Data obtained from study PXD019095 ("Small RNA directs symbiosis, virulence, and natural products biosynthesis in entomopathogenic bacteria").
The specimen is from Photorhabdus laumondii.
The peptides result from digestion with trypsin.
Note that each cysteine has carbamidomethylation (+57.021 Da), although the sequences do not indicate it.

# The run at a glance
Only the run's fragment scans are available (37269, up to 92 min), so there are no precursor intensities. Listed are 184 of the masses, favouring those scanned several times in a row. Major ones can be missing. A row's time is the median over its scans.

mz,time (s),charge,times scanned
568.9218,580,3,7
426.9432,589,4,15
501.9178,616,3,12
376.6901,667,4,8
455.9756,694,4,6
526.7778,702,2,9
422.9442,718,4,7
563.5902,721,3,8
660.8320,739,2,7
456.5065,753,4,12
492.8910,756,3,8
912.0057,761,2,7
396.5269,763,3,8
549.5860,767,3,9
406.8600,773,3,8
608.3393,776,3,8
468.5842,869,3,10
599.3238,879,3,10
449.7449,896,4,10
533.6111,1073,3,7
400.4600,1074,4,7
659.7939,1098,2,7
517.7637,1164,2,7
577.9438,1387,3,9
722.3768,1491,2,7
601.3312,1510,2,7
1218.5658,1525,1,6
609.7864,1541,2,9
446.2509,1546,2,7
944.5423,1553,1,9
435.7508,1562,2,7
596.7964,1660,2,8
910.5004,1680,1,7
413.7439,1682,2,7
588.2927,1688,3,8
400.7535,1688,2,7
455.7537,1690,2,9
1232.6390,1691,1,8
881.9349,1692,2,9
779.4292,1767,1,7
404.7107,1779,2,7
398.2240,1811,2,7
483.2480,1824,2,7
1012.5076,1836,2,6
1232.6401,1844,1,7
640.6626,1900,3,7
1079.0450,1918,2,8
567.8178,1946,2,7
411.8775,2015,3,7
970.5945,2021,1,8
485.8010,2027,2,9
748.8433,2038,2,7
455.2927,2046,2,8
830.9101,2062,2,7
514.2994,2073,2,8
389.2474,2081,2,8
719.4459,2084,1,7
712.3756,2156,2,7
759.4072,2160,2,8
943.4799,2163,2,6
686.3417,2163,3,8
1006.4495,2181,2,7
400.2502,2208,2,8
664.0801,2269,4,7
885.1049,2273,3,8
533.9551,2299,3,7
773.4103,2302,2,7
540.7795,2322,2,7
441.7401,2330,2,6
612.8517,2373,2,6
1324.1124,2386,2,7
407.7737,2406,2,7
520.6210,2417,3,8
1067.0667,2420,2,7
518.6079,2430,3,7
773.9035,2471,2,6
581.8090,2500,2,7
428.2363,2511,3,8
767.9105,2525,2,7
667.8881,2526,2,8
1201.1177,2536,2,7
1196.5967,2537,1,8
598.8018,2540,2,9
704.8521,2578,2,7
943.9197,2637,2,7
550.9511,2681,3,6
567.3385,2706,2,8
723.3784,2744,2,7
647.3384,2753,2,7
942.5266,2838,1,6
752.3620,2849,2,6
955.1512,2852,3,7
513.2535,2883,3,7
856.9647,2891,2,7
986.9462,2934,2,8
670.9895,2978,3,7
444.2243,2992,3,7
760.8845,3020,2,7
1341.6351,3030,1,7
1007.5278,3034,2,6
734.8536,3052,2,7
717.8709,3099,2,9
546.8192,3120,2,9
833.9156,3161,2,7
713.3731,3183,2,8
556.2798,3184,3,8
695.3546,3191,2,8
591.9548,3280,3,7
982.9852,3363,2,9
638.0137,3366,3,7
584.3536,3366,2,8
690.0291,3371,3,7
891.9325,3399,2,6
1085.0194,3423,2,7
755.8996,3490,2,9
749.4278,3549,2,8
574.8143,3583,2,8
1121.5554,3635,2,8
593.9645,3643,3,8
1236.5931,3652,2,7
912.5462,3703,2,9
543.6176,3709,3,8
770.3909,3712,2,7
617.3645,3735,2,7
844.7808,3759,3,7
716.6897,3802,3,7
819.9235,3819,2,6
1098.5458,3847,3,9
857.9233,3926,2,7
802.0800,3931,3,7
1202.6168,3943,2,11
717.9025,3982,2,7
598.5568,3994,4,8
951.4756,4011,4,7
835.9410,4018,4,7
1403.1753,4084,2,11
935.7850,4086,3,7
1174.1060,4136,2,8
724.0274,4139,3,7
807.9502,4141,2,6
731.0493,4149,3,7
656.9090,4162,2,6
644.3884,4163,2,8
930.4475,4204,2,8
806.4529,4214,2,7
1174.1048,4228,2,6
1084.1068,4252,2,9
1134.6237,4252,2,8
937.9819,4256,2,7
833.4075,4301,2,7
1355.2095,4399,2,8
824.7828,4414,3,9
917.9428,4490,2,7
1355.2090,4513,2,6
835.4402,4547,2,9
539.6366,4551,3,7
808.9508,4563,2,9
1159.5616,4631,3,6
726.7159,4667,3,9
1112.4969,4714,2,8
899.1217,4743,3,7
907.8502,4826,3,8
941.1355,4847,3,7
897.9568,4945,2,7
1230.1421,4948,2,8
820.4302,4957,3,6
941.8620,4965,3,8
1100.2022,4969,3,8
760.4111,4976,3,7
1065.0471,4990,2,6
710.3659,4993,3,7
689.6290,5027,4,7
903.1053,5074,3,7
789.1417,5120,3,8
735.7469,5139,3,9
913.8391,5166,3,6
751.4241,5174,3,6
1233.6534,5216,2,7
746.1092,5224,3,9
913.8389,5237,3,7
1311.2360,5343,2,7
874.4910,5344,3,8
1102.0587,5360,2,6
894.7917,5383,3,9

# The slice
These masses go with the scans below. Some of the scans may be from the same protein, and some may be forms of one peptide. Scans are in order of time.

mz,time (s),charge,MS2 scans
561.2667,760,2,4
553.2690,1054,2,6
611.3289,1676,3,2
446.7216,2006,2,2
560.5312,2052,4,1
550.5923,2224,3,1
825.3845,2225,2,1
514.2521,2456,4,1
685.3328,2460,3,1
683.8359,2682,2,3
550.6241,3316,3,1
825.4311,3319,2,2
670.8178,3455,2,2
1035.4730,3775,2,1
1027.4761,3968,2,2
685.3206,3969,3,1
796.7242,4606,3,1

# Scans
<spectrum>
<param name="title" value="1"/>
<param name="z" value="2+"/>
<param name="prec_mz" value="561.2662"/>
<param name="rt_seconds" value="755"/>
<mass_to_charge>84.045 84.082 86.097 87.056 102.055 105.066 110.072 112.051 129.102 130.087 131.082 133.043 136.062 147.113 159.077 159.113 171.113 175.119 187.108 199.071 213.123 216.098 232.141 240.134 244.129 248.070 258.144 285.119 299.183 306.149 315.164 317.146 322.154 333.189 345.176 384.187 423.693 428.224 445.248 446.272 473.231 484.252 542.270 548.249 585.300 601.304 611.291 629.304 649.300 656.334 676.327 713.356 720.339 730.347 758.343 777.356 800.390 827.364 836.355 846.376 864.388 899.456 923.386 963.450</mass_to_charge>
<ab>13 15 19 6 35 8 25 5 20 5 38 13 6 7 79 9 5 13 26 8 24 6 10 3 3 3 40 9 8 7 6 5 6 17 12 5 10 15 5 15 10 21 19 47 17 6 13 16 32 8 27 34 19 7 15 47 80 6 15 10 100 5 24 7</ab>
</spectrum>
Peptide matches: {"SAVSGATPEM(ox)R": "near certain, 99%"}
Protein: Methionine--tRNA ligase (metG, Q7N6J6)
Annotated peaks: 84.045 (Imm-E-H2O), 102.055 (Imm-E), 131.082 (a2), 159.077 (b2), 159.113 (internal-VS-CO), 171.113 (internal-AV), 175.119 (y1), 187.108 (internal-VS), 216.098 (internal-SGA), 240.134 (b3-H2O), 244.129 (internal-VSG), 258.144 (b3), 315.164 (internal-AVSG), 317.146 (internal-SGAT), 322.154 (y2), 345.176 (b4), 384.187 (b5-H2O), 423.693 (y8-H2O++), 445.248 (a6), 473.231 (b6), 484.252 (y4-CH4SO), 548.249 (y4), 585.300 (y5-CH4SO), 649.300 (y5), 656.334 (y6-CH4SO), 713.356 (y7-CH4SO), 720.339 (y6), 777.356 (y7), 800.390 (y8-CH4SO), 846.376 (y8-H2O), 864.388 (y8), 899.456 (y9-CH4SO), 963.450 (y9)

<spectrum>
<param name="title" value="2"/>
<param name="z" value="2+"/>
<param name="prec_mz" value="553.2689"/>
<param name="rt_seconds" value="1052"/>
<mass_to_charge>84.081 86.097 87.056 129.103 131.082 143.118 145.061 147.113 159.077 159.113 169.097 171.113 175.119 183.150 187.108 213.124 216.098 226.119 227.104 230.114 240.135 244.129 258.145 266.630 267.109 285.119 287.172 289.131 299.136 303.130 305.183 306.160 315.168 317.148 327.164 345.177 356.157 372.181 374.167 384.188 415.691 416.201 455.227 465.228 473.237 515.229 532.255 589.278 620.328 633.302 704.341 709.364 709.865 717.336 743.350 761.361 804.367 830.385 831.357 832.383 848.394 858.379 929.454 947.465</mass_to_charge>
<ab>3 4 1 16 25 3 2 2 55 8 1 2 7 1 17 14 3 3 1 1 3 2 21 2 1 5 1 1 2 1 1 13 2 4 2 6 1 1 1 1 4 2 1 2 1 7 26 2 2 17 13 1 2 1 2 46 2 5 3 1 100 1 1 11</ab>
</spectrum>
Relative to scan 1, this peptide measures about 15.99 Da lighter. The peaks in common include scan 1's b2, b3, b4, b6 and y1. Moved by the same mass: scan 1's y2 to 306.160, y4 to 532.255, y5 to 633.302, y6 to 704.341, y7 to 761.361.
Peptide matches: {"SAVSGATPEMR": "near certain, 99%"}
Protein: Methionine--tRNA ligase (metG, Q7N6J6)
Annotated peaks: 131.082 (a2), 143.118 (internal-AV-CO), 145.061 (internal-SG), 159.077 (b2), 159.113 (internal-VS-CO), 169.097 (internal-VS-H2O), 171.113 (internal-AV), 175.119 (y1), 187.108 (internal-VS), 216.098 (internal-SGA), 226.119 (internal-VSG-H2O), 227.104 (internal-PE), 230.114 (internal-GAT), 240.135 (b3-H2O), 244.129 (internal-VSG), 258.145 (b3), 289.131 (y2-NH3), 306.160 (y2), 315.168 (internal-AVSG), 317.148 (internal-SGAT), 327.164 (b4-H2O), 345.177 (b4), 372.181 (y7-H2O++), 384.188 (b5-H2O), 415.691 (y8-H2O++), 455.227 (b6-H2O), 465.228 (y9-H2O++), 473.237 (b6), 515.229 (y4-NH3), 532.255 (y4), 633.302 (y5), 704.341 (y6), 743.350 (y7-H2O), 761.361 (y7), 830.385 (y8-H2O), 848.394 (y8), 929.454 (y9-H2O), 947.465 (y9)

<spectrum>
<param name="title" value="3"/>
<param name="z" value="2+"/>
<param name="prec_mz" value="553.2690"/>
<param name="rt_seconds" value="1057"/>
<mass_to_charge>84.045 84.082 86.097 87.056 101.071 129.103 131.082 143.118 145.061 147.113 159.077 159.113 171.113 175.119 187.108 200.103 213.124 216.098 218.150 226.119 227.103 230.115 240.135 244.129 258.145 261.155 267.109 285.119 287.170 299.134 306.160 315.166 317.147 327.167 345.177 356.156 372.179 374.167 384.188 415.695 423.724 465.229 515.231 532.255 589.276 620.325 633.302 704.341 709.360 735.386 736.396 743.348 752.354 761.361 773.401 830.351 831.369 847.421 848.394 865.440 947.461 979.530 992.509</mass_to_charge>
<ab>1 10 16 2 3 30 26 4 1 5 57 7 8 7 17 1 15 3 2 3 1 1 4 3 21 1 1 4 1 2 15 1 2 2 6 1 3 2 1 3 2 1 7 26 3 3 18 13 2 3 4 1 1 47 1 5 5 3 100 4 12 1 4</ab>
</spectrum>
Same precursor as scan 2 and at about the same time. Recurring here: that scan's y1, y2, y4, y5, y6, y7, y8 and y9.
Peptide matches: {"SAVSGATPEMR": "near certain, 99%"}
Protein: Methionine--tRNA ligase (metG, Q7N6J6)
Annotated peaks: 84.045 (Imm-E-H2O), 131.082 (a2), 143.118 (internal-AV-CO), 145.061 (internal-SG), 159.077 (b2), 159.113 (internal-VS-CO), 171.113 (internal-AV), 175.119 (y1), 187.108 (internal-VS), 216.098 (internal-SGA), 226.119 (internal-VSG-H2O), 227.103 (internal-PE), 230.115 (internal-GAT), 240.135 (b3-H2O), 244.129 (internal-VSG), 258.145 (b3), 306.160 (y2), 315.166 (internal-AVSG), 317.147 (internal-SGAT), 327.167 (b4-H2O), 345.177 (b4), 372.179 (y7-H2O++), 384.188 (b5-H2O), 415.695 (y8-H2O++), 465.229 (y9-H2O++), 515.231 (y4-NH3), 532.255 (y4), 633.302 (y5), 704.341 (y6), 743.348 (y7-H2O), 761.361 (y7), 831.369 (y8-NH3), 848.394 (y8), 947.461 (y9)

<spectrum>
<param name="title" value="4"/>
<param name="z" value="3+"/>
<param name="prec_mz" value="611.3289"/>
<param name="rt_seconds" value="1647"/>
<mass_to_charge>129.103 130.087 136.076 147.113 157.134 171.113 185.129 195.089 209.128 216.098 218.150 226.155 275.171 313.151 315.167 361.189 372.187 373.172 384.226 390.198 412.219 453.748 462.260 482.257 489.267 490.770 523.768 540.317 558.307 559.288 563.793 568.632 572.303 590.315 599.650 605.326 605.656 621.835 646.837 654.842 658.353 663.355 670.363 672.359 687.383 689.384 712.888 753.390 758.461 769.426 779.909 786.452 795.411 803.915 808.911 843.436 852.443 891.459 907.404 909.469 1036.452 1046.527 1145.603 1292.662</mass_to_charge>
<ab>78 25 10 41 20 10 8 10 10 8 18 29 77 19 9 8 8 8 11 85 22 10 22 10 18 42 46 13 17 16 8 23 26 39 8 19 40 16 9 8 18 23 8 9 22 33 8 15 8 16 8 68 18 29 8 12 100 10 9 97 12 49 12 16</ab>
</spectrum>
Peptide matches: {"KPTNVFVHGYVTVN(deam)GAK": "near certain, 99%"}
Protein: Methionine--tRNA ligase (metG, Q7N6J6)
Annotated peaks: 129.103 (y1-H2O), 130.087 (y1-NH3), 136.076 (Imm-Y), 147.113 (y1), 195.089 (internal-HG), 209.128 (b2-NH3), 216.098 (internal-TN), 218.150 (y2), 226.155 (b2), 275.171 (y3), 313.151 (internal-PTN), 315.167 (internal-TNV), 361.189 (internal-NVF), 372.187 (y4-H2O), 373.172 (y4-NH3), 390.198 (y4), 412.219 (internal-PTNV), 453.748 (b8-NH3++), 462.260 (b8++), 482.257 (b9-NH3++), 489.267 (y5), 490.770 (b9++), 523.768 (y10++), 540.317 (b5), 559.288 (internal-PTNVF), 563.793 (b10-NH3++), 568.632 (y16+++), 572.303 (b10++), 590.315 (y6), 605.326 (p-H2O+++), 605.656 (p-NH3+++), 621.835 (b11++), 646.837 (y12++), 658.353 (internal-PTNVFV), 663.355 (b12-H2O++), 670.363 (b6-NH3), 672.359 (b12++), 687.383 (b6), 689.384 (y7), 712.888 (b13-H2O++), 753.390 (y14++), 758.461 (a7), 769.426 (b7-NH3), 786.452 (b7), 803.915 (y15++), 843.436 (b16++), 852.443 (y8), 891.459 (y9-H2O), 909.469 (y9), 1046.527 (y10), 1145.603 (y11), 1292.662 (y12)

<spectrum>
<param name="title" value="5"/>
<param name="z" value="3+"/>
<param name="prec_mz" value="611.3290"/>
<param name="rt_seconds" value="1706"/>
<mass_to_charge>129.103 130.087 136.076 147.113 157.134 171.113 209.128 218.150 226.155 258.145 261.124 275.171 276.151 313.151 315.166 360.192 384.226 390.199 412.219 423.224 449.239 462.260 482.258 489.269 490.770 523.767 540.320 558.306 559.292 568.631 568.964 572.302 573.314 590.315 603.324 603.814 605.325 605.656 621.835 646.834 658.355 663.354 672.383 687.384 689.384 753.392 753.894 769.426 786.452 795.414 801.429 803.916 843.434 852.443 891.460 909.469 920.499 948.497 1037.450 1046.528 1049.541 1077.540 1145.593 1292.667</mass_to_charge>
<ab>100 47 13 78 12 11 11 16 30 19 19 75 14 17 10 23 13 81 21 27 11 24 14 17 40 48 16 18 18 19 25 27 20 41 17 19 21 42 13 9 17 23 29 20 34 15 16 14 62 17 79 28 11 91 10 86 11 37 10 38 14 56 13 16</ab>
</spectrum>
Same precursor as scan 4. Recurring here: scan 4's y10, y10++, y11, y12, y12++, y14++, y15++ and y16+++.
Peptide matches: {"KPTNVFVHGYVTVN(deam)GAK": "near certain, 99%"}
Protein: Methionine--tRNA ligase (metG, Q7N6J6)
Annotated peaks: 129.103 (y1-H2O), 130.087 (y1-NH3), 136.076 (Imm-Y), 147.113 (y1), 209.128 (b2-NH3), 218.150 (y2), 226.155 (b2), 258.145 (y3-NH3), 275.171 (y3), 313.151 (internal-PTN), 315.166 (internal-TNV), 390.199 (y4), 412.219 (internal-PTNV), 462.260 (b8++), 482.258 (b9-NH3++), 489.269 (y5), 490.770 (b9++), 523.767 (y10++), 540.320 (b5), 559.292 (internal-PTNVF), 568.631 (y16+++), 568.964 (y16+++ M+1), 572.302 (b10++), 590.315 (y6), 605.325 (p-H2O+++), 605.656 (p-NH3+++), 621.835 (b11++), 646.834 (y12++), 658.355 (internal-PTNVFV), 663.354 (b12-H2O++), 687.384 (b6), 689.384 (y7), 753.392 (y14++), 753.894 (y14++ M+1), 769.426 (b7-NH3), 786.452 (b7), 803.916 (y15++), 843.434 (b16++), 852.443 (y8), 891.460 (y9-H2O), 909.469 (y9), 1046.528 (y10), 1145.593 (y11), 1292.667 (y12)

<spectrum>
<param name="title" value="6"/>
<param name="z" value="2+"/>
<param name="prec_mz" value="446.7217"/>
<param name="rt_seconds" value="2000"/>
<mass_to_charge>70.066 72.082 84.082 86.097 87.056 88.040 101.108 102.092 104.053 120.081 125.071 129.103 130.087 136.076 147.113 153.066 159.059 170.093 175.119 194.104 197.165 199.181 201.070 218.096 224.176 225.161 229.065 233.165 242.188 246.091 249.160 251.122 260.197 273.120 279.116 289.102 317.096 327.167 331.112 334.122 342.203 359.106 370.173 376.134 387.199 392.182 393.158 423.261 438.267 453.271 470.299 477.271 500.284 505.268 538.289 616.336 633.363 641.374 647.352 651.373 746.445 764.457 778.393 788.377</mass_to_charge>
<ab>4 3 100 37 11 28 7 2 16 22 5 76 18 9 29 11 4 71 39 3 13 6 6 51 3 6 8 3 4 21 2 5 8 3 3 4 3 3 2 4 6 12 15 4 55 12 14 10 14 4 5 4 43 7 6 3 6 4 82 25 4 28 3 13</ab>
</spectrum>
Peptide matches: {"NMFLPDR": "near certain, 99%"}
Protein: Methionine--tRNA ligase (metG, Q7N6J6)
Annotated peaks: 70.066 (Imm-P), 86.097 (Imm-L/I), 87.056 (a1), 88.040 (Imm-D), 104.053 (Imm-M), 120.081 (Imm-F), 175.119 (y1), 218.096 (a2), 229.065 (b2-NH3), 246.091 (b2), 251.122 (internal-MF-CO), 273.120 (y2-NH3), 279.116 (internal-MF), 370.173 (y3-NH3), 376.134 (b3-NH3), 387.199 (y3), 393.158 (b3), 500.284 (y4), 647.352 (y5), 778.393 (y6)
Looks chimeric with: KLLDYLK, charge 2, m/z 446.78; its peaks: 147.113 (y1), 242.188 (b2), 260.197 (y2), 423.261 (y3), 470.299 (b4), 538.289 (y4), 633.363 (b5), 651.373 (y5), 746.445 (b6), 764.457 (y6)

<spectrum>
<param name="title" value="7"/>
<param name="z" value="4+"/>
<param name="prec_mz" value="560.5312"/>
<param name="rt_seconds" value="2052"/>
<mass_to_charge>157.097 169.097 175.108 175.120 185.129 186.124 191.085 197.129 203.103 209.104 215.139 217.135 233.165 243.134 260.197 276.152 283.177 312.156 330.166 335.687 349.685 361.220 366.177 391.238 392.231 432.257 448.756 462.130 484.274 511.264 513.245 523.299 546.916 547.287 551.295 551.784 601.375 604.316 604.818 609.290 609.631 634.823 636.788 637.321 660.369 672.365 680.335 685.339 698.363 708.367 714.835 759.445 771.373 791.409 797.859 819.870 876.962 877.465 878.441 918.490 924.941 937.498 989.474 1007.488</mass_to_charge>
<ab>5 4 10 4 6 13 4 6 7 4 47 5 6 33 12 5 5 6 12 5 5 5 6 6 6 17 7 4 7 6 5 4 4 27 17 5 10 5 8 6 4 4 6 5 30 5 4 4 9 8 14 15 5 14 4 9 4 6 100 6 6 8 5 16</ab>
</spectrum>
Peptide matches: {"GKEVHFICADDAHGTPIMLK": "near certain, 99%"}
Protein: Methionine--tRNA ligase (metG, Q7N6J6)
Annotated peaks: 169.097 (b2-NH3), 186.124 (b2), 260.197 (y2), 276.152 (b5++), 349.685 (b6++), 366.177 (internal-EVH), 391.238 (y3), 448.756 (y8++), 462.130 (internal-CADD), 484.274 (y9++), 513.245 (internal-EVHF), 523.299 (a5), 546.916 (b15+++), 551.295 (b5), 601.375 (y5), 634.823 (y12++), 636.788 (b11++), 685.339 (y18+++), 698.363 (b6), 714.835 (y13++), 759.445 (y7), 771.373 (y14++), 819.870 (b15++), 924.941 (b17++)
Looks chimeric with: LESMLDASVR, charge 2, m/z 560.79; its peaks: 175.120 (y1), 243.134 (b2), 330.166 (b3), 361.220 (y3), 432.257 (y4), 547.287 (y5), 660.369 (y6), 791.409 (y7), 878.441 (y8), 1007.488 (y9)

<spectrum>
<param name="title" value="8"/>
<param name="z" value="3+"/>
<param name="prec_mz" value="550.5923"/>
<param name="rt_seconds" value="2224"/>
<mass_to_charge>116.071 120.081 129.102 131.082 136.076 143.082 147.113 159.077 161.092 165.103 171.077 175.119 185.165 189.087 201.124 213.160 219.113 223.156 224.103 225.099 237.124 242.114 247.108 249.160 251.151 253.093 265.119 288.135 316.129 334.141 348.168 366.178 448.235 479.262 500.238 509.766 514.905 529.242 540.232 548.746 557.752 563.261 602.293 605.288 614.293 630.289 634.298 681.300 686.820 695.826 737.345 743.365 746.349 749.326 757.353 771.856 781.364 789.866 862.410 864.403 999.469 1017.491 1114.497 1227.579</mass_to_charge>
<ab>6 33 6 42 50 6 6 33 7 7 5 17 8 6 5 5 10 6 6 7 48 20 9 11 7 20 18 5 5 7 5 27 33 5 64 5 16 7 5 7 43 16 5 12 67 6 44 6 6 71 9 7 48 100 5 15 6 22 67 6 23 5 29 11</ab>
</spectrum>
Peptide matches: {"ASTYLDHLDADCLR": "near certain, 99%"}
Protein: Methionine--tRNA ligase (metG, Q7N6J6)
Annotated peaks: 131.082 (a2), 136.076 (Imm-Y), 159.077 (b2), 161.092 (internal-ST-CO), 171.077 (internal-ST-H2O), 175.119 (y1), 189.087 (internal-ST), 223.156 (internal-HL-CO), 225.099 (internal-DH-CO), 237.124 (internal-TY-CO), 242.114 (b3-H2O), 247.108 (internal-TY-H2O), 251.151 (internal-HL), 253.093 (internal-DH), 265.119 (internal-TY), 366.178 (internal-LDH), 448.235 (y3), 479.262 (internal-LDHL), 500.238 (y8++), 529.242 (internal-YLDH), 548.746 (y9-H2O++), 557.752 (y9++), 563.261 (y4), 605.288 (y10-H2O++), 614.293 (y10++), 634.298 (y5), 686.820 (y11-H2O++), 695.826 (y11++), 737.345 (y12-H2O++), 746.349 (y12++), 749.326 (y6), 789.866 (y13++), 862.410 (y7), 999.469 (y8), 1114.497 (y9), 1227.579 (y10)

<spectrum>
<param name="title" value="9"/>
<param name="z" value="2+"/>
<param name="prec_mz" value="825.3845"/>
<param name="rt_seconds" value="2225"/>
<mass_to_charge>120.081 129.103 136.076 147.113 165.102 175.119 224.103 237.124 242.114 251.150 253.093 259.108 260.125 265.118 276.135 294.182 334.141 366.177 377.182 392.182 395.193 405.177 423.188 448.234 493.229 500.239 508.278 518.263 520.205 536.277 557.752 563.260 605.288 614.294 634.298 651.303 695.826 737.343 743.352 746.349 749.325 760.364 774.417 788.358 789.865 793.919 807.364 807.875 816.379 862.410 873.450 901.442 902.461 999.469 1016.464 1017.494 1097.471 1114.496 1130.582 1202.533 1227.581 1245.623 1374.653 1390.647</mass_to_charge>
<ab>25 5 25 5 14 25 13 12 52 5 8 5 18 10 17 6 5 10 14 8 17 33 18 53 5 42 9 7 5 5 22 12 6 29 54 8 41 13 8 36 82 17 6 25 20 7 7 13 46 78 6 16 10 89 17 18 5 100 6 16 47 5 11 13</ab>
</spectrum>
Same neutral mass as scan 8, at another charge and at about the same time. Recurring here: that scan's y8++, y9, y9++, y10, y10++, y11++, y12++ and y13++.
Peptide matches: {"ASTYLDHLDADCLR": "near certain, 99%"}
Protein: Methionine--tRNA ligase (metG, Q7N6J6)
Annotated peaks: 136.076 (Imm-Y), 175.119 (y1), 237.124 (internal-TY-CO), 242.114 (b3-H2O), 251.150 (internal-HL), 253.093 (internal-DH), 260.125 (b3), 265.118 (internal-TY), 366.177 (internal-LDH), 392.182 (internal-YLD), 395.193 (a4), 405.177 (b4-H2O), 423.188 (b4), 448.234 (y3), 493.229 (internal-TYLD), 500.239 (y8++), 508.278 (a5), 518.263 (b5-H2O), 536.277 (b5), 557.752 (y9++), 563.260 (y4), 605.288 (y10-H2O++), 614.294 (y10++), 634.298 (y5), 651.303 (b6), 695.826 (y11++), 737.343 (y12-H2O++), 746.349 (y12++), 749.325 (y6), 760.364 (a7), 788.358 (b7), 789.865 (y13++), 816.379 (p-H2O++), 862.410 (y7), 873.450 (a8), 901.442 (b8), 902.461 (b8 M+1), 999.469 (y8), 1016.464 (b9), 1097.471 (y9-NH3), 1114.496 (y9), 1202.533 (b11), 1227.581 (y10), 1390.647 (y11)

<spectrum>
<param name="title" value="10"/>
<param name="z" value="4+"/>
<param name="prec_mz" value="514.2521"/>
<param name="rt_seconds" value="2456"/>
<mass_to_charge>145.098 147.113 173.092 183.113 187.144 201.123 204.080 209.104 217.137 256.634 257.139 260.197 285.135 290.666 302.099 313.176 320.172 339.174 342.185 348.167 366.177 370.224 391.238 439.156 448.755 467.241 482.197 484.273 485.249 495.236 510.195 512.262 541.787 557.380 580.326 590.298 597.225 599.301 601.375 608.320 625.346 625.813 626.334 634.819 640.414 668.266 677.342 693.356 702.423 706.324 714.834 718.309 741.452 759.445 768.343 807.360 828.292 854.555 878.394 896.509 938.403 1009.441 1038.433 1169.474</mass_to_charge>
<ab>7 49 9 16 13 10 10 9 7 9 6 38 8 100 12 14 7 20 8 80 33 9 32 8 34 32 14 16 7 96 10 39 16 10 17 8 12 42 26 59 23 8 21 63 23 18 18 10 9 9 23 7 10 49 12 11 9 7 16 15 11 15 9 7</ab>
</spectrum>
Against scan 7, this peptide measures about 185.12 Da lighter. Shared peaks include that scan's y2, y3, y5, y7, y8++, y9++, y12++ and y13++. Shifted by that mass: scan 7's b5 to 366.177 (b3 here).
Peptide matches: {"EVHFICADDAHGTPIMLK": "near certain, 99%"}
Protein: Methionine--tRNA ligase (metG, Q7N6J6)
Annotated peaks: 147.113 (y1), 201.123 (a2), 209.104 (internal-AH), 257.139 (internal-HF-CO), 260.197 (y2), 285.135 (internal-HF), 302.099 (internal-ADD), 342.185 (internal-PIM), 348.167 (b3-H2O), 366.177 (b3), 391.238 (y3), 439.156 (internal-DDAH), 448.755 (y8++), 484.273 (y9++), 495.236 (b4-H2O), 541.787 (y10++), 590.298 (y11-H2O++), 599.301 (y11++), 601.375 (y5), 608.320 (b5-H2O), 625.813 (y12-H2O++), 626.334 (b5), 634.819 (y12++), 702.423 (y6), 706.324 (y13-NH3++), 714.834 (y13++), 718.309 (b13-H2O++), 759.445 (y7), 896.509 (y8)

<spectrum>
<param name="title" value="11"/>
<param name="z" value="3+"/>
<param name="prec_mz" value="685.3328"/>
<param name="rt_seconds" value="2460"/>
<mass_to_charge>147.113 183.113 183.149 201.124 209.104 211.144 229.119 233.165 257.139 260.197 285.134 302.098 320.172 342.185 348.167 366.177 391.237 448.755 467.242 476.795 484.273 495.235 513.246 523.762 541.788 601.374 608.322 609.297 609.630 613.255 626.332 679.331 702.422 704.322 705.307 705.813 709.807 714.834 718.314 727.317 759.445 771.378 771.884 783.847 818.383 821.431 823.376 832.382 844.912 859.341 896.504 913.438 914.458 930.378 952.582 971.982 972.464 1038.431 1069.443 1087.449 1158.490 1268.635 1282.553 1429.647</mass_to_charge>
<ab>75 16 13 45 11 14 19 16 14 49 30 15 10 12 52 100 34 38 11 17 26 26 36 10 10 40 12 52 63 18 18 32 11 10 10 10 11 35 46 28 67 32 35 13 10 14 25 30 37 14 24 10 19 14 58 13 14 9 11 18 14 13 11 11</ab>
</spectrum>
The same neutral mass as scan 10, at another charge and at about the same time. The peaks in common include scan 10's y5, y6, y7, y8, y8++, y9++, y10++ and y13++.
Peptide matches: {"EVHFICADDAHGTPIMLK": "near certain, 99%"}
Protein: Methionine--tRNA ligase (metG, Q7N6J6)
Annotated peaks: 147.113 (y1), 183.149 (internal-PI-CO), 201.124 (a2), 209.104 (internal-AH), 211.144 (internal-PI), 229.119 (b2), 257.139 (internal-HF-CO), 260.197 (y2), 285.134 (internal-HF), 302.098 (internal-ADD), 342.185 (internal-PIM), 348.167 (b3-H2O), 366.177 (b3), 391.237 (y3), 448.755 (y8++), 484.273 (y9++), 495.235 (b4-H2O), 513.246 (b4), 541.788 (y10++), 601.374 (y5), 608.322 (b5-H2O), 609.297 (y16+++), 609.630 (y16+++ M+1), 626.332 (b5), 679.331 (p-H2O+++), 702.422 (y6), 714.834 (y13++), 718.314 (b13-H2O++), 727.317 (b13++), 759.445 (y7), 771.378 (y14++), 771.884 (y14++ M+1), 823.376 (b15-H2O++), 832.382 (b15++), 844.912 (y15++), 896.504 (y8), 913.438 (y16++), 1069.443 (b9-H2O), 1087.449 (b9), 1158.490 (b10), 1268.635 (y12)

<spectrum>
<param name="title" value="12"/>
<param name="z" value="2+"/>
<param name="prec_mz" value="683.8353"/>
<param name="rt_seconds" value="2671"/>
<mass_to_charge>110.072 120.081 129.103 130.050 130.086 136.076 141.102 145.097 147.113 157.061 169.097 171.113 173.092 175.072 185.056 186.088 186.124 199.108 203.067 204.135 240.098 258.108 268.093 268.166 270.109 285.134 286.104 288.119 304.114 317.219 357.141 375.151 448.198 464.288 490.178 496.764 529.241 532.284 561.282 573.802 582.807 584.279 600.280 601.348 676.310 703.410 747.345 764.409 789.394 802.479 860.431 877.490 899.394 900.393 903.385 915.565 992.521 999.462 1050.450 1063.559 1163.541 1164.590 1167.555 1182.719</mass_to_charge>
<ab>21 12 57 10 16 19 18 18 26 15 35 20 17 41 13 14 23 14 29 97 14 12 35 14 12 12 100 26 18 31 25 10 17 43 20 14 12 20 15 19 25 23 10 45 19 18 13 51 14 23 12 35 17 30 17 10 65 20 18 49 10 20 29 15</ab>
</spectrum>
Peptide matches: {"DSTADLYHFIGK": "near certain, 99%"}
Protein: Methionine--tRNA ligase (metG, Q7N6J6)
Annotated peaks: 110.072 (Imm-H), 120.081 (Imm-F), 129.103 (y1-H2O), 130.086 (y1-NH3), 136.076 (Imm-Y), 145.097 (internal-TA-CO), 147.113 (y1), 171.113 (internal-IG), 173.092 (internal-TA), 175.072 (a2), 185.056 (b2-H2O), 203.067 (b2), 204.135 (y2), 270.109 (internal-TAD-H2O), 285.134 (internal-HF), 286.104 (b3-H2O), 288.119 (internal-TAD), 304.114 (b3), 317.219 (y3), 357.141 (b4-H2O), 375.151 (b4), 448.198 (internal-YHF), 464.288 (y4), 490.178 (b5), 496.764 (y8++), 529.241 (internal-DLYH), 532.284 (y9++), 561.282 (internal-LYHF), 573.802 (y10-H2O++), 582.807 (y10++), 601.348 (y5), 764.409 (y6), 877.490 (y7), 903.385 (b8), 992.521 (y8), 1050.450 (b9), 1063.559 (y9), 1163.541 (b10)
Looks chimeric with: GKGPLLVVIASTGR, charge 2, m/z 684.42; its peaks: 186.124 (b2), 703.410 (y7), 802.479 (y8), 915.565 (y9), 1182.719 (y12)

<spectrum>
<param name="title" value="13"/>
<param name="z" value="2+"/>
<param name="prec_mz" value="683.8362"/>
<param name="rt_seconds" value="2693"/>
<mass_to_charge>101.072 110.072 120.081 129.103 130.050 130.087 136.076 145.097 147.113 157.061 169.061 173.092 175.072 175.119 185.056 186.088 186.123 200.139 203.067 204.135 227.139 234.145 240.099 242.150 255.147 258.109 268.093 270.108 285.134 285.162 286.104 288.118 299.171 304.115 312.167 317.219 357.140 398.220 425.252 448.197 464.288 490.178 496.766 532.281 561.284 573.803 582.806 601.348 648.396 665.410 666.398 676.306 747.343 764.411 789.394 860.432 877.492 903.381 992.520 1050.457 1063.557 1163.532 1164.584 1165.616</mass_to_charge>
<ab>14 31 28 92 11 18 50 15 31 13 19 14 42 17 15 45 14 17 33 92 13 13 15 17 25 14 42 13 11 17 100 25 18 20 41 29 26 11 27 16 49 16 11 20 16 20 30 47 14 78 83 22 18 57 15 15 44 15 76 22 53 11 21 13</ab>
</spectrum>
Same precursor as scan 12 and at about the same time. Recurring here: scan 12's y5, y6, y7, y8, y8++, y9, y9++ and y10++.
Peptide matches: {"DSTADLYHFIGK": "near certain, 99%"}
Protein: Methionine--tRNA ligase (metG, Q7N6J6)
Annotated peaks: 110.072 (Imm-H), 120.081 (Imm-F), 129.103 (y1-H2O), 130.087 (y1-NH3), 136.076 (Imm-Y), 145.097 (internal-TA-CO), 147.113 (y1), 173.092 (internal-TA), 175.072 (a2), 185.056 (b2-H2O), 186.123 (y2-H2O), 203.067 (b2), 204.135 (y2), 270.108 (internal-TAD-H2O), 285.134 (internal-HF), 286.104 (b3-H2O), 288.118 (internal-TAD), 304.115 (b3), 317.219 (y3), 357.140 (b4-H2O), 398.220 (internal-HFI), 448.197 (internal-YHF), 464.288 (y4), 490.178 (b5), 496.766 (y8++), 532.281 (y9++), 561.284 (internal-LYHF), 573.803 (y10-H2O++), 582.806 (y10++), 601.348 (y5), 764.411 (y6), 877.492 (y7), 903.381 (b8), 992.520 (y8), 1050.457 (b9), 1063.557 (y9), 1163.532 (b10)

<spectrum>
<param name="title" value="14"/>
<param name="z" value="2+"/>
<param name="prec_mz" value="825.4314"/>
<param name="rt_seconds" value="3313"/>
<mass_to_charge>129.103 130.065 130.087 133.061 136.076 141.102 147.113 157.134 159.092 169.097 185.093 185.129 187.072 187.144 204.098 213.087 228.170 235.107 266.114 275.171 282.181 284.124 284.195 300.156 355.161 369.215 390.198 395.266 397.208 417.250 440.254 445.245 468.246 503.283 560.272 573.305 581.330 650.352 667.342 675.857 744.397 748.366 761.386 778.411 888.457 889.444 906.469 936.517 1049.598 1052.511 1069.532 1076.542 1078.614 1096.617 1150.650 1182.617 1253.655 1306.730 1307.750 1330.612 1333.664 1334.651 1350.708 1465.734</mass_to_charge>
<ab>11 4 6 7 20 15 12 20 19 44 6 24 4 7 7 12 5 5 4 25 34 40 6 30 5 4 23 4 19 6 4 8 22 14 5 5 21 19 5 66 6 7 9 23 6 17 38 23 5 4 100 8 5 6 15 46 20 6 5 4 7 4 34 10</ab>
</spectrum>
Peptide matches: {"LADPALYQQFIDGAK": "near certain, 99%"}
Protein: Methionine--tRNA ligase (metG, Q7N6J6)
Annotated peaks: 129.103 (y1-H2O), 130.087 (y1-NH3), 136.076 (Imm-Y), 141.102 (internal-PA-CO), 147.113 (y1), 157.134 (a2), 169.097 (internal-PA), 185.093 (internal-DP-CO), 185.129 (b2), 187.072 (internal-AD), 213.087 (internal-DP), 275.171 (y3), 282.181 (internal-PAL), 284.124 (internal-ADP), 300.156 (b3), 355.161 (internal-ADPA), 369.215 (a4), 390.198 (y4), 397.208 (b4), 440.254 (a5), 445.245 (internal-PALY), 468.246 (b5), 503.283 (y5), 573.305 (internal-PALYQ), 581.330 (b6), 650.352 (y6), 667.342 (y12-NH3++), 675.857 (y12++), 744.397 (b7), 761.386 (y7-NH3), 778.411 (y7), 888.457 (y8-H2O), 889.444 (y8-NH3), 906.469 (y8), 1052.511 (y9-NH3), 1069.532 (y9), 1182.617 (y10), 1253.655 (y11), 1350.708 (y12), 1465.734 (y13)

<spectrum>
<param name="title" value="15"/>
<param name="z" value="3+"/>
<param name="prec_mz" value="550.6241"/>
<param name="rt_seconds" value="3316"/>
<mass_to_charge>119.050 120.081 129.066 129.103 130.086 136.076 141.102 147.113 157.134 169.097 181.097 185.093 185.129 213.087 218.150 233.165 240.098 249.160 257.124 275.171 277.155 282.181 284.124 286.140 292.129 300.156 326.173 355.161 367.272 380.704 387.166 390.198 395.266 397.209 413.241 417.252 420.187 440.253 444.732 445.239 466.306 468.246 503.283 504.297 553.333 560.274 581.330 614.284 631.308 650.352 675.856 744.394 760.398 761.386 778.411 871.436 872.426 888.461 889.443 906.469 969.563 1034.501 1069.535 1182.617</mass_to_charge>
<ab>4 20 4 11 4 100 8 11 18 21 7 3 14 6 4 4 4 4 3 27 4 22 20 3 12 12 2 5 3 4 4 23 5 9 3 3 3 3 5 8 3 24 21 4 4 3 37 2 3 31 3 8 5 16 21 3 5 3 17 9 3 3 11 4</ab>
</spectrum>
The same neutral mass as scan 14, at another charge and at about the same time. The peaks in common include scan 14's y4, y5, y6, y7, y8, y9, y10 and y12++.
Peptide matches: {"LADPALYQQFIDGAK": "near certain, 99%"}
Protein: Methionine--tRNA ligase (metG, Q7N6J6)
Annotated peaks: 120.081 (Imm-F), 129.066 (internal-GA), 129.103 (y1-H2O), 130.086 (y1-NH3), 136.076 (Imm-Y), 141.102 (internal-PA-CO), 147.113 (y1), 157.134 (a2), 169.097 (internal-PA), 185.093 (internal-DP-CO), 185.129 (b2), 213.087 (internal-DP), 218.150 (y2), 249.160 (internal-LY-CO), 257.124 (internal-QQ), 275.171 (y3), 277.155 (internal-LY), 282.181 (internal-PAL), 284.124 (internal-ADP), 286.140 (internal-IDG), 292.129 (internal-YQ), 300.156 (b3), 355.161 (internal-ADPA), 380.704 (y7-H2O++), 390.198 (y4), 397.209 (b4), 420.187 (internal-YQQ), 440.253 (a5), 444.732 (y8-H2O++), 445.239 (internal-PALY), 468.246 (b5), 503.283 (y5), 553.333 (a6), 581.330 (b6), 650.352 (y6), 675.856 (y12++), 744.394 (b7), 760.398 (y7-H2O), 761.386 (y7-NH3), 778.411 (y7), 888.461 (y8-H2O), 889.443 (y8-NH3), 906.469 (y8), 1069.535 (y9), 1182.617 (y10)

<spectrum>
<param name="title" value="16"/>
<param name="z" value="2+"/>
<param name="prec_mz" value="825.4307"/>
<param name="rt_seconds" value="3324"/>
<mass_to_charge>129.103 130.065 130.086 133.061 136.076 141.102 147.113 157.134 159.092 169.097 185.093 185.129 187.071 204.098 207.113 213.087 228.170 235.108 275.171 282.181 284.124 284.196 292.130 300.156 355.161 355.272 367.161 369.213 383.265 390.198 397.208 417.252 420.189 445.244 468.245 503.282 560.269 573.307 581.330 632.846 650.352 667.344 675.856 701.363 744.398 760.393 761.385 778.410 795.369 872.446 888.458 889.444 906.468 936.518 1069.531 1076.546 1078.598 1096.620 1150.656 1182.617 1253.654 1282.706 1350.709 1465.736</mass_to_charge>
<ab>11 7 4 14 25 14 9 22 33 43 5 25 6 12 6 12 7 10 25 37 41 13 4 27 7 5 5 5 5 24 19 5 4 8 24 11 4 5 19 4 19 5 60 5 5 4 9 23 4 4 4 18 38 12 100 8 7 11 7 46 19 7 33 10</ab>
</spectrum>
The same precursor as scan 14 and at about the same time. Shared peaks include that scan's y7, y8, y9, y10, y11, y12, y12++ and y13.
Peptide matches: {"LADPALYQQFIDGAK": "near certain, 99%"}
Protein: Methionine--tRNA ligase (metG, Q7N6J6)
Annotated peaks: 129.103 (y1-H2O), 130.086 (y1-NH3), 136.076 (Imm-Y), 141.102 (internal-PA-CO), 147.113 (y1), 157.134 (a2), 169.097 (internal-PA), 185.093 (internal-DP-CO), 185.129 (b2), 187.071 (internal-AD), 213.087 (internal-DP), 275.171 (y3), 282.181 (internal-PAL), 284.124 (internal-ADP), 292.130 (internal-YQ), 300.156 (b3), 355.161 (internal-ADPA), 369.213 (a4), 390.198 (y4), 397.208 (b4), 420.189 (internal-YQQ), 445.244 (internal-PALY), 468.245 (b5), 503.282 (y5), 573.307 (internal-PALYQ), 581.330 (b6), 650.352 (y6), 667.344 (y12-NH3++), 675.856 (y12++), 701.363 (internal-PALYQQ), 744.398 (b7), 760.393 (y7-H2O), 761.385 (y7-NH3), 778.410 (y7), 872.446 (b8), 888.458 (y8-H2O), 889.444 (y8-NH3), 906.468 (y8), 1069.531 (y9), 1182.617 (y10), 1253.654 (y11), 1350.709 (y12), 1465.736 (y13)

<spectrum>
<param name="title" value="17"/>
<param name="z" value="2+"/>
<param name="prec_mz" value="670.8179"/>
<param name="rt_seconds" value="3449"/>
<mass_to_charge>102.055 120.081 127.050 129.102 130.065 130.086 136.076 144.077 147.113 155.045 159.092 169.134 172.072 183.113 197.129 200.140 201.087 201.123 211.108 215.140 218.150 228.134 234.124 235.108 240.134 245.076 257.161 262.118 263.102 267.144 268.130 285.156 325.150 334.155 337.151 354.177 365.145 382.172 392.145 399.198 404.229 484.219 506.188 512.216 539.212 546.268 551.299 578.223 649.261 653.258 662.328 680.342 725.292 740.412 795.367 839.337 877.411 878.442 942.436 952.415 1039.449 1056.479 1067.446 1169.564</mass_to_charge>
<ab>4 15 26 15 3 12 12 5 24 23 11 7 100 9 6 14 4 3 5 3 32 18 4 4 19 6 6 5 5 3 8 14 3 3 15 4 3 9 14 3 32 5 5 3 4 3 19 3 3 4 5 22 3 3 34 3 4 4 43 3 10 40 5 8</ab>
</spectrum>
Peptide matches: {"GNLNFDEFWAK": "near certain, 99%"}
Protein: Methionine--tRNA ligase (metG, Q7N6J6)
Annotated peaks: 102.055 (Imm-E), 120.081 (Imm-F), 129.102 (y1-H2O), 130.086 (y1-NH3), 144.077 (a2), 147.113 (y1), 155.045 (b2-NH3), 159.092 (Imm-W), 172.072 (b2), 200.140 (y2-H2O), 201.123 (y2-NH3), 218.150 (y2), 228.134 (internal-NL), 234.124 (internal-NF-CO), 235.108 (internal-FD-CO), 245.076 (internal-DE), 257.161 (a3), 262.118 (internal-NF), 263.102 (internal-FD), 267.144 (b3-H2O), 268.130 (b3-NH3), 285.156 (b3), 334.155 (internal-FW), 382.172 (b4-NH3), 392.145 (internal-FDE), 399.198 (b4), 404.229 (y3), 506.188 (internal-NFDE), 539.212 (internal-FDEF), 546.268 (b5), 551.299 (y4), 578.223 (internal-DEFW), 680.342 (y5), 795.367 (y6), 942.436 (y7), 1039.449 (y8-NH3), 1056.479 (y8), 1169.564 (y9)

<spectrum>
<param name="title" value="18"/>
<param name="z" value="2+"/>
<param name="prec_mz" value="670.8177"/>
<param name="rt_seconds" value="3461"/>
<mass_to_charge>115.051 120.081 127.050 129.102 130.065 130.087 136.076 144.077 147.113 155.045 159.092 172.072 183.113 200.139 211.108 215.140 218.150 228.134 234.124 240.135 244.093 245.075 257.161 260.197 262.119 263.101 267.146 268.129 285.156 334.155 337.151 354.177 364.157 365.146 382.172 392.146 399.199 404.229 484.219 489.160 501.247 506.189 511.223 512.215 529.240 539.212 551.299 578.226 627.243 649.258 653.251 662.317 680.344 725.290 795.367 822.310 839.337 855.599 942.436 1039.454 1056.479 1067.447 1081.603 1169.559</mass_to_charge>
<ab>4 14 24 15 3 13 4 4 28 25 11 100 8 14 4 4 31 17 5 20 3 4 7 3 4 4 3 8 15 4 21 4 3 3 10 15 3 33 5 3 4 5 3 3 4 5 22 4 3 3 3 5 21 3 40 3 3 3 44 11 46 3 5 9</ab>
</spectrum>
Same precursor as scan 17 and at about the same time. The peaks in common include scan 17's y2, y3, y4, y5, y6, y7, y8 and y9.
Peptide matches: {"GNLNFDEFWAK": "near certain, 99%"}
Protein: Methionine--tRNA ligase (metG, Q7N6J6)
Annotated peaks: 120.081 (Imm-F), 129.102 (y1-H2O), 130.087 (y1-NH3), 144.077 (a2), 147.113 (y1), 155.045 (b2-NH3), 159.092 (Imm-W), 172.072 (b2), 200.139 (y2-H2O), 218.150 (y2), 228.134 (internal-NL), 234.124 (internal-NF-CO), 245.075 (internal-DE), 257.161 (a3), 262.119 (internal-NF), 263.101 (internal-FD), 267.146 (b3-H2O), 268.129 (b3-NH3), 285.156 (b3), 334.155 (internal-FW), 382.172 (b4-NH3), 392.146 (internal-FDE), 399.199 (b4), 404.229 (y3), 506.189 (internal-NFDE), 529.240 (b5-NH3), 539.212 (internal-FDEF), 551.299 (y4), 578.226 (internal-DEFW), 680.344 (y5), 795.367 (y6), 942.436 (y7), 1039.454 (y8-NH3), 1056.479 (y8), 1169.559 (y9)

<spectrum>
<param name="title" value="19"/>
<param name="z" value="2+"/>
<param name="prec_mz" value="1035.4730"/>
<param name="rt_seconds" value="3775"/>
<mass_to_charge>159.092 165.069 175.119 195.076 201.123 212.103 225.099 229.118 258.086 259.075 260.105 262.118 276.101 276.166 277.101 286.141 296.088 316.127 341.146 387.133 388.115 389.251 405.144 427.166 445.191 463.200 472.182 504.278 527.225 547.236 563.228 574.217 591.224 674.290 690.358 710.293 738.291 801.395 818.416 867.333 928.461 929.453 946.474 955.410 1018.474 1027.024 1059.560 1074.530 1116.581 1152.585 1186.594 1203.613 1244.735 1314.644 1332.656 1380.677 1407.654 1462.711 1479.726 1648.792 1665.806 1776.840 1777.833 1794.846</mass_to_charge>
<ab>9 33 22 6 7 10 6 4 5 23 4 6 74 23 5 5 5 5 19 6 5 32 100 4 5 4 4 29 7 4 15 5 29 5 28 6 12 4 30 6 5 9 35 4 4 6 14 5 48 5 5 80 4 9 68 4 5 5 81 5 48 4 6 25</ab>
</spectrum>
Peptide matches: {"M(ox)QEWFESGLQQWDITR": "near certain, 99%"}
Protein: Methionine--tRNA ligase (metG, Q7N6J6)
Annotated peaks: 159.092 (Imm-W), 175.119 (y1), 201.123 (internal-DI-CO), 212.103 (b2-CH4SO), 229.118 (internal-DI), 259.075 (b2-NH3), 276.101 (b2), 276.166 (y2), 277.101 (b2 M+1), 316.127 (internal-EW), 341.146 (b3-CH4SO), 387.133 (b3-H2O), 388.115 (b3-NH3), 389.251 (y3), 405.144 (b3), 445.191 (internal-EWF-H2O), 463.200 (internal-EWF), 504.278 (y4), 527.225 (b4-CH4SO), 563.228 (a4), 591.224 (b4), 674.290 (b5-CH4SO), 690.358 (y5), 710.293 (a5), 738.291 (b5), 801.395 (y6-NH3), 818.416 (y6), 867.333 (b6), 928.461 (y7-H2O), 929.453 (y7-NH3), 946.474 (y7), 1059.560 (y8), 1116.581 (y9), 1186.594 (y10-NH3), 1203.613 (y10), 1314.644 (y11-H2O), 1332.656 (y11), 1479.726 (y12), 1665.806 (y13), 1776.840 (y14-H2O), 1777.833 (y14-NH3)

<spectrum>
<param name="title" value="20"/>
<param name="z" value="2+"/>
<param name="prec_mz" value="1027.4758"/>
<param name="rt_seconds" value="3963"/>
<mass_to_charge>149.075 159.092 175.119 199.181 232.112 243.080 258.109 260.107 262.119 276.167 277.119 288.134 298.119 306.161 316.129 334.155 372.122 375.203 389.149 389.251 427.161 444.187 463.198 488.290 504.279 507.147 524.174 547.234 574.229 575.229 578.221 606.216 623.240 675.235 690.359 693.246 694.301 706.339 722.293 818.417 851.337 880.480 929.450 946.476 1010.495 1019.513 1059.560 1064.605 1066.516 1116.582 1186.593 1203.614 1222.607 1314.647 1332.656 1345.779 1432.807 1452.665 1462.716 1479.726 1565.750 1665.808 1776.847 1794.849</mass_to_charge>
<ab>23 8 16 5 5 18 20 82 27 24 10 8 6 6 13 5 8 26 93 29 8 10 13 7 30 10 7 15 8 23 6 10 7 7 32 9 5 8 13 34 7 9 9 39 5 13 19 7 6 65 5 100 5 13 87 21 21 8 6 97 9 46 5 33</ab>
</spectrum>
Compared with scan 19, the neutral mass is about 15.99 Da lighter. Shared peaks include that scan's y6, y7, y8, y9, y10, y11, y12 and y13. Shifted by that mass: that scan's b2 to 260.107, b3 to 389.149, b4 to 575.229, b5 to 722.293, b6 to 851.337.
Peptide matches: {"MQEWFESGLQQWDITR": "near certain, 99%"}
Protein: Methionine--tRNA ligase (metG, Q7N6J6)
Annotated peaks: 159.092 (Imm-W), 175.119 (y1), 232.112 (a2), 243.080 (b2-NH3), 258.109 (internal-QE), 260.107 (b2), 276.167 (y2), 277.119 (internal-FE), 288.134 (internal-EW-CO), 298.119 (internal-EW-H2O), 306.161 (internal-WF-CO), 316.129 (internal-EW), 334.155 (internal-WF), 372.122 (b3-NH3), 389.149 (b3), 389.251 (y3), 444.187 (internal-QEW), 463.198 (internal-EWF), 504.279 (y4), 547.234 (a4), 575.229 (b4), 690.359 (y5), 694.301 (a5), 722.293 (b5), 818.417 (y6), 851.337 (b6), 929.450 (y7-NH3), 946.476 (y7), 1059.560 (y8), 1116.582 (y9), 1186.593 (y10-NH3), 1203.614 (y10), 1314.647 (y11-H2O), 1332.656 (y11), 1479.726 (y12), 1665.808 (y13), 1776.847 (y14-H2O), 1794.849 (y14)

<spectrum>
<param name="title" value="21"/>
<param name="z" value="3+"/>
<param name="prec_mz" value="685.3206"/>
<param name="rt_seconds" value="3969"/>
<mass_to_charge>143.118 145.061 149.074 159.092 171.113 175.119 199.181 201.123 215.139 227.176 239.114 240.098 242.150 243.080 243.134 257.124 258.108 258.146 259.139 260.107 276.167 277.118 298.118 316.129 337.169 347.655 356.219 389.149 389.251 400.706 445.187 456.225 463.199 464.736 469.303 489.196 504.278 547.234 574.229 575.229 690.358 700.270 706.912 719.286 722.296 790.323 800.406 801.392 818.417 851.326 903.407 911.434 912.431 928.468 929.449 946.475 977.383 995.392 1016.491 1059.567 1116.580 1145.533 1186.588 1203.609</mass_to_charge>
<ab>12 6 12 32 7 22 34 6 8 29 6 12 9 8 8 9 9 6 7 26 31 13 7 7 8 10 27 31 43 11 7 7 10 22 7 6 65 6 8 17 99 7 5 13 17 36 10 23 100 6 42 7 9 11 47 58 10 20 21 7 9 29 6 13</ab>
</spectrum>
The same neutral mass as scan 20, at another charge and at about the same time. Shared peaks include scan 20's y3, y4, y5, y6, y7, y8, y9 and y10.
Peptide matches: {"MQEWFESGLQQWDITR": "near certain, 99%"}
Protein: Methionine--tRNA ligase (metG, Q7N6J6)
Annotated peaks: 143.118 (internal-GL-CO), 145.061 (internal-SG), 159.092 (Imm-W), 171.113 (internal-GL), 175.119 (y1), 215.139 (internal-IT), 240.098 (internal-QE-H2O), 242.150 (internal-LQ), 243.080 (b2-NH3), 257.124 (internal-QQ), 258.108 (internal-QE), 258.146 (internal-SGL), 259.139 (y2-NH3), 260.107 (b2), 276.167 (y2), 277.118 (internal-FE), 298.118 (internal-EW-H2O), 316.129 (internal-EW), 337.169 (y5-NH3++), 389.149 (b3), 389.251 (y3), 400.706 (y6-H2O++), 445.187 (internal-EWF-H2O), 463.199 (internal-EWF), 464.736 (y7-H2O++), 504.278 (y4), 547.234 (a4), 575.229 (b4), 690.358 (y5), 722.296 (b5), 800.406 (y6-H2O), 801.392 (y6-NH3), 818.417 (y6), 928.468 (y7-H2O), 929.449 (y7-NH3), 946.475 (y7), 977.383 (b8-H2O), 995.392 (b8), 1059.567 (y8), 1116.580 (y9), 1186.588 (y10-NH3), 1203.609 (y10)

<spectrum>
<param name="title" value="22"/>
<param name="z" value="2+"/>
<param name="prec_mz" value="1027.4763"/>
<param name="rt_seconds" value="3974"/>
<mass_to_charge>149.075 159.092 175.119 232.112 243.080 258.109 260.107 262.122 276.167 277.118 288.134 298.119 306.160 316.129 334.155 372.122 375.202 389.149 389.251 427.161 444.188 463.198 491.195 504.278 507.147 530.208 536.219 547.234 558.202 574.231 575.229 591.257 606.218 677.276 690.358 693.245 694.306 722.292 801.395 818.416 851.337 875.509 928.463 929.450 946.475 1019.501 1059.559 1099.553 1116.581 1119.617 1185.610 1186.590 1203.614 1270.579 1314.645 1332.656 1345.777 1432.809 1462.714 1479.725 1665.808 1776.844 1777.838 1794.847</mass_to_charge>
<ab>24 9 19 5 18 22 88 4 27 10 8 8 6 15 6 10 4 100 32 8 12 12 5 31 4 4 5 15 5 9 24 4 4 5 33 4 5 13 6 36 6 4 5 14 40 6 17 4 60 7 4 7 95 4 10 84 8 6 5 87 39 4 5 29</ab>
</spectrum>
Same precursor as scan 20 and at about the same time. The peaks in common include scan 20's y7, y8, y9, y10, y11, y12, y13 and y14.
Peptide matches: {"MQEWFESGLQQWDITR": "near certain, 99%"}
Protein: Methionine--tRNA ligase (metG, Q7N6J6)
Annotated peaks: 159.092 (Imm-W), 175.119 (y1), 232.112 (a2), 243.080 (b2-NH3), 258.109 (internal-QE), 260.107 (b2), 276.167 (y2), 277.118 (internal-FE), 288.134 (internal-EW-CO), 298.119 (internal-EW-H2O), 306.160 (internal-WF-CO), 316.129 (internal-EW), 334.155 (internal-WF), 372.122 (b3-NH3), 389.149 (b3), 389.251 (y3), 444.188 (internal-QEW), 463.198 (internal-EWF), 504.278 (y4), 547.234 (a4), 558.202 (b4-NH3), 575.229 (b4), 591.257 (internal-QEWF), 690.358 (y5), 694.306 (a5), 722.292 (b5), 801.395 (y6-NH3), 818.416 (y6), 851.337 (b6), 928.463 (y7-H2O), 929.450 (y7-NH3), 946.475 (y7), 1059.559 (y8), 1099.553 (y9-NH3), 1116.581 (y9), 1185.610 (y10-H2O), 1186.590 (y10-NH3), 1203.614 (y10), 1314.645 (y11-H2O), 1332.656 (y11), 1479.725 (y12), 1665.808 (y13), 1776.844 (y14-H2O), 1777.838 (y14-H2O M+1), 1794.847 (y14)

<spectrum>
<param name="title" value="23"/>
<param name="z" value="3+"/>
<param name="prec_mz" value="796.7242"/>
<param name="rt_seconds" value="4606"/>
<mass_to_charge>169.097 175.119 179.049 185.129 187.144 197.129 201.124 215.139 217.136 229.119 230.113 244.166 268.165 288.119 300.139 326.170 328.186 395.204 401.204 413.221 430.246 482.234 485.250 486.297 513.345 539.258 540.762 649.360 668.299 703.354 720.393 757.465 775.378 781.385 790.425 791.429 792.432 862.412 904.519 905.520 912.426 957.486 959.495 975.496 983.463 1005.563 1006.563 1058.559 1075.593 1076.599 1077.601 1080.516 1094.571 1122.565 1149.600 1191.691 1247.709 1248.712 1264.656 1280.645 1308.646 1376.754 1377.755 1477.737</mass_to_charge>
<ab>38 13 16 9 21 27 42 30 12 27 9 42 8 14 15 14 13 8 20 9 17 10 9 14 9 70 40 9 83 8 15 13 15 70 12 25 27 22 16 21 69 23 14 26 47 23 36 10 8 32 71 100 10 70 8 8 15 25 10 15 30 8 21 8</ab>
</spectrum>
Peptide matches: {"DIVYFHSLFWPAMLEGSGYR": "near certain, 99%"}
Protein: Methionine--tRNA ligase (metG, Q7N6J6)
Annotated peaks: 169.097 (internal-PA), 175.119 (y1), 201.124 (a2), 229.119 (b2), 300.139 (internal-PAM), 328.186 (b3), 395.204 (y3), 413.221 (internal-PAML), 482.234 (y4), 485.250 (internal-FHSL), 539.258 (y5), 540.762 (y10++), 668.299 (y6), 703.354 (b11++), 775.378 (b6), 781.385 (y7), 862.412 (b7), 912.426 (y8), 957.486 (b8-H2O), 975.496 (b8), 983.463 (y9), 1080.516 (y10), 1094.571 (a9), 1122.565 (b9), 1280.645 (a10), 1308.646 (b10)

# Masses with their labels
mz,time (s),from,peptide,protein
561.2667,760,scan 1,SAVSGATPEM(ox)R,metG
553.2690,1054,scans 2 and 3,SAVSGATPEMR,metG
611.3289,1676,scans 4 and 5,KPTNVFVHGYVTVN(deam)GAK,metG
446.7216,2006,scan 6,NMFLPDR,metG
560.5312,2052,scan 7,GKEVHFICADDAHGTPIMLK,metG
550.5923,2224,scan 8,ASTYLDHLDADCLR,metG
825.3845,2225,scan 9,ASTYLDHLDADCLR,metG
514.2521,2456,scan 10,EVHFICADDAHGTPIMLK,metG
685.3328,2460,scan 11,EVHFICADDAHGTPIMLK,metG
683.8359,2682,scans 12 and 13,DSTADLYHFIGK,metG
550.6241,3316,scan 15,LADPALYQQFIDGAK,metG
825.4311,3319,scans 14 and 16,LADPALYQQFIDGAK,metG
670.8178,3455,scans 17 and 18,GNLNFDEFWAK,metG
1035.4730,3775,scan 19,M(ox)QEWFESGLQQWDITR,metG
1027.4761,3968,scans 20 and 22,MQEWFESGLQQWDITR,metG
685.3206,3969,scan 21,MQEWFESGLQQWDITR,metG
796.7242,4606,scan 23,DIVYFHSLFWPAMLEGSGYR,metG

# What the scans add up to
- Scans 1, 2, 3, 4, 5, 6, 7, 8, 9, 10, 11, 12, 13, 14, 15, 16, 17, 18, 19, 20, 21, 22 and 23: 11 peptides of Methionine--tRNA ligase (metG, Q7N6J6). These scans cover residues 43-62, 134-140, 176-186, 219-234, 273-332, 343-356 and 412-426 of its 675 residues.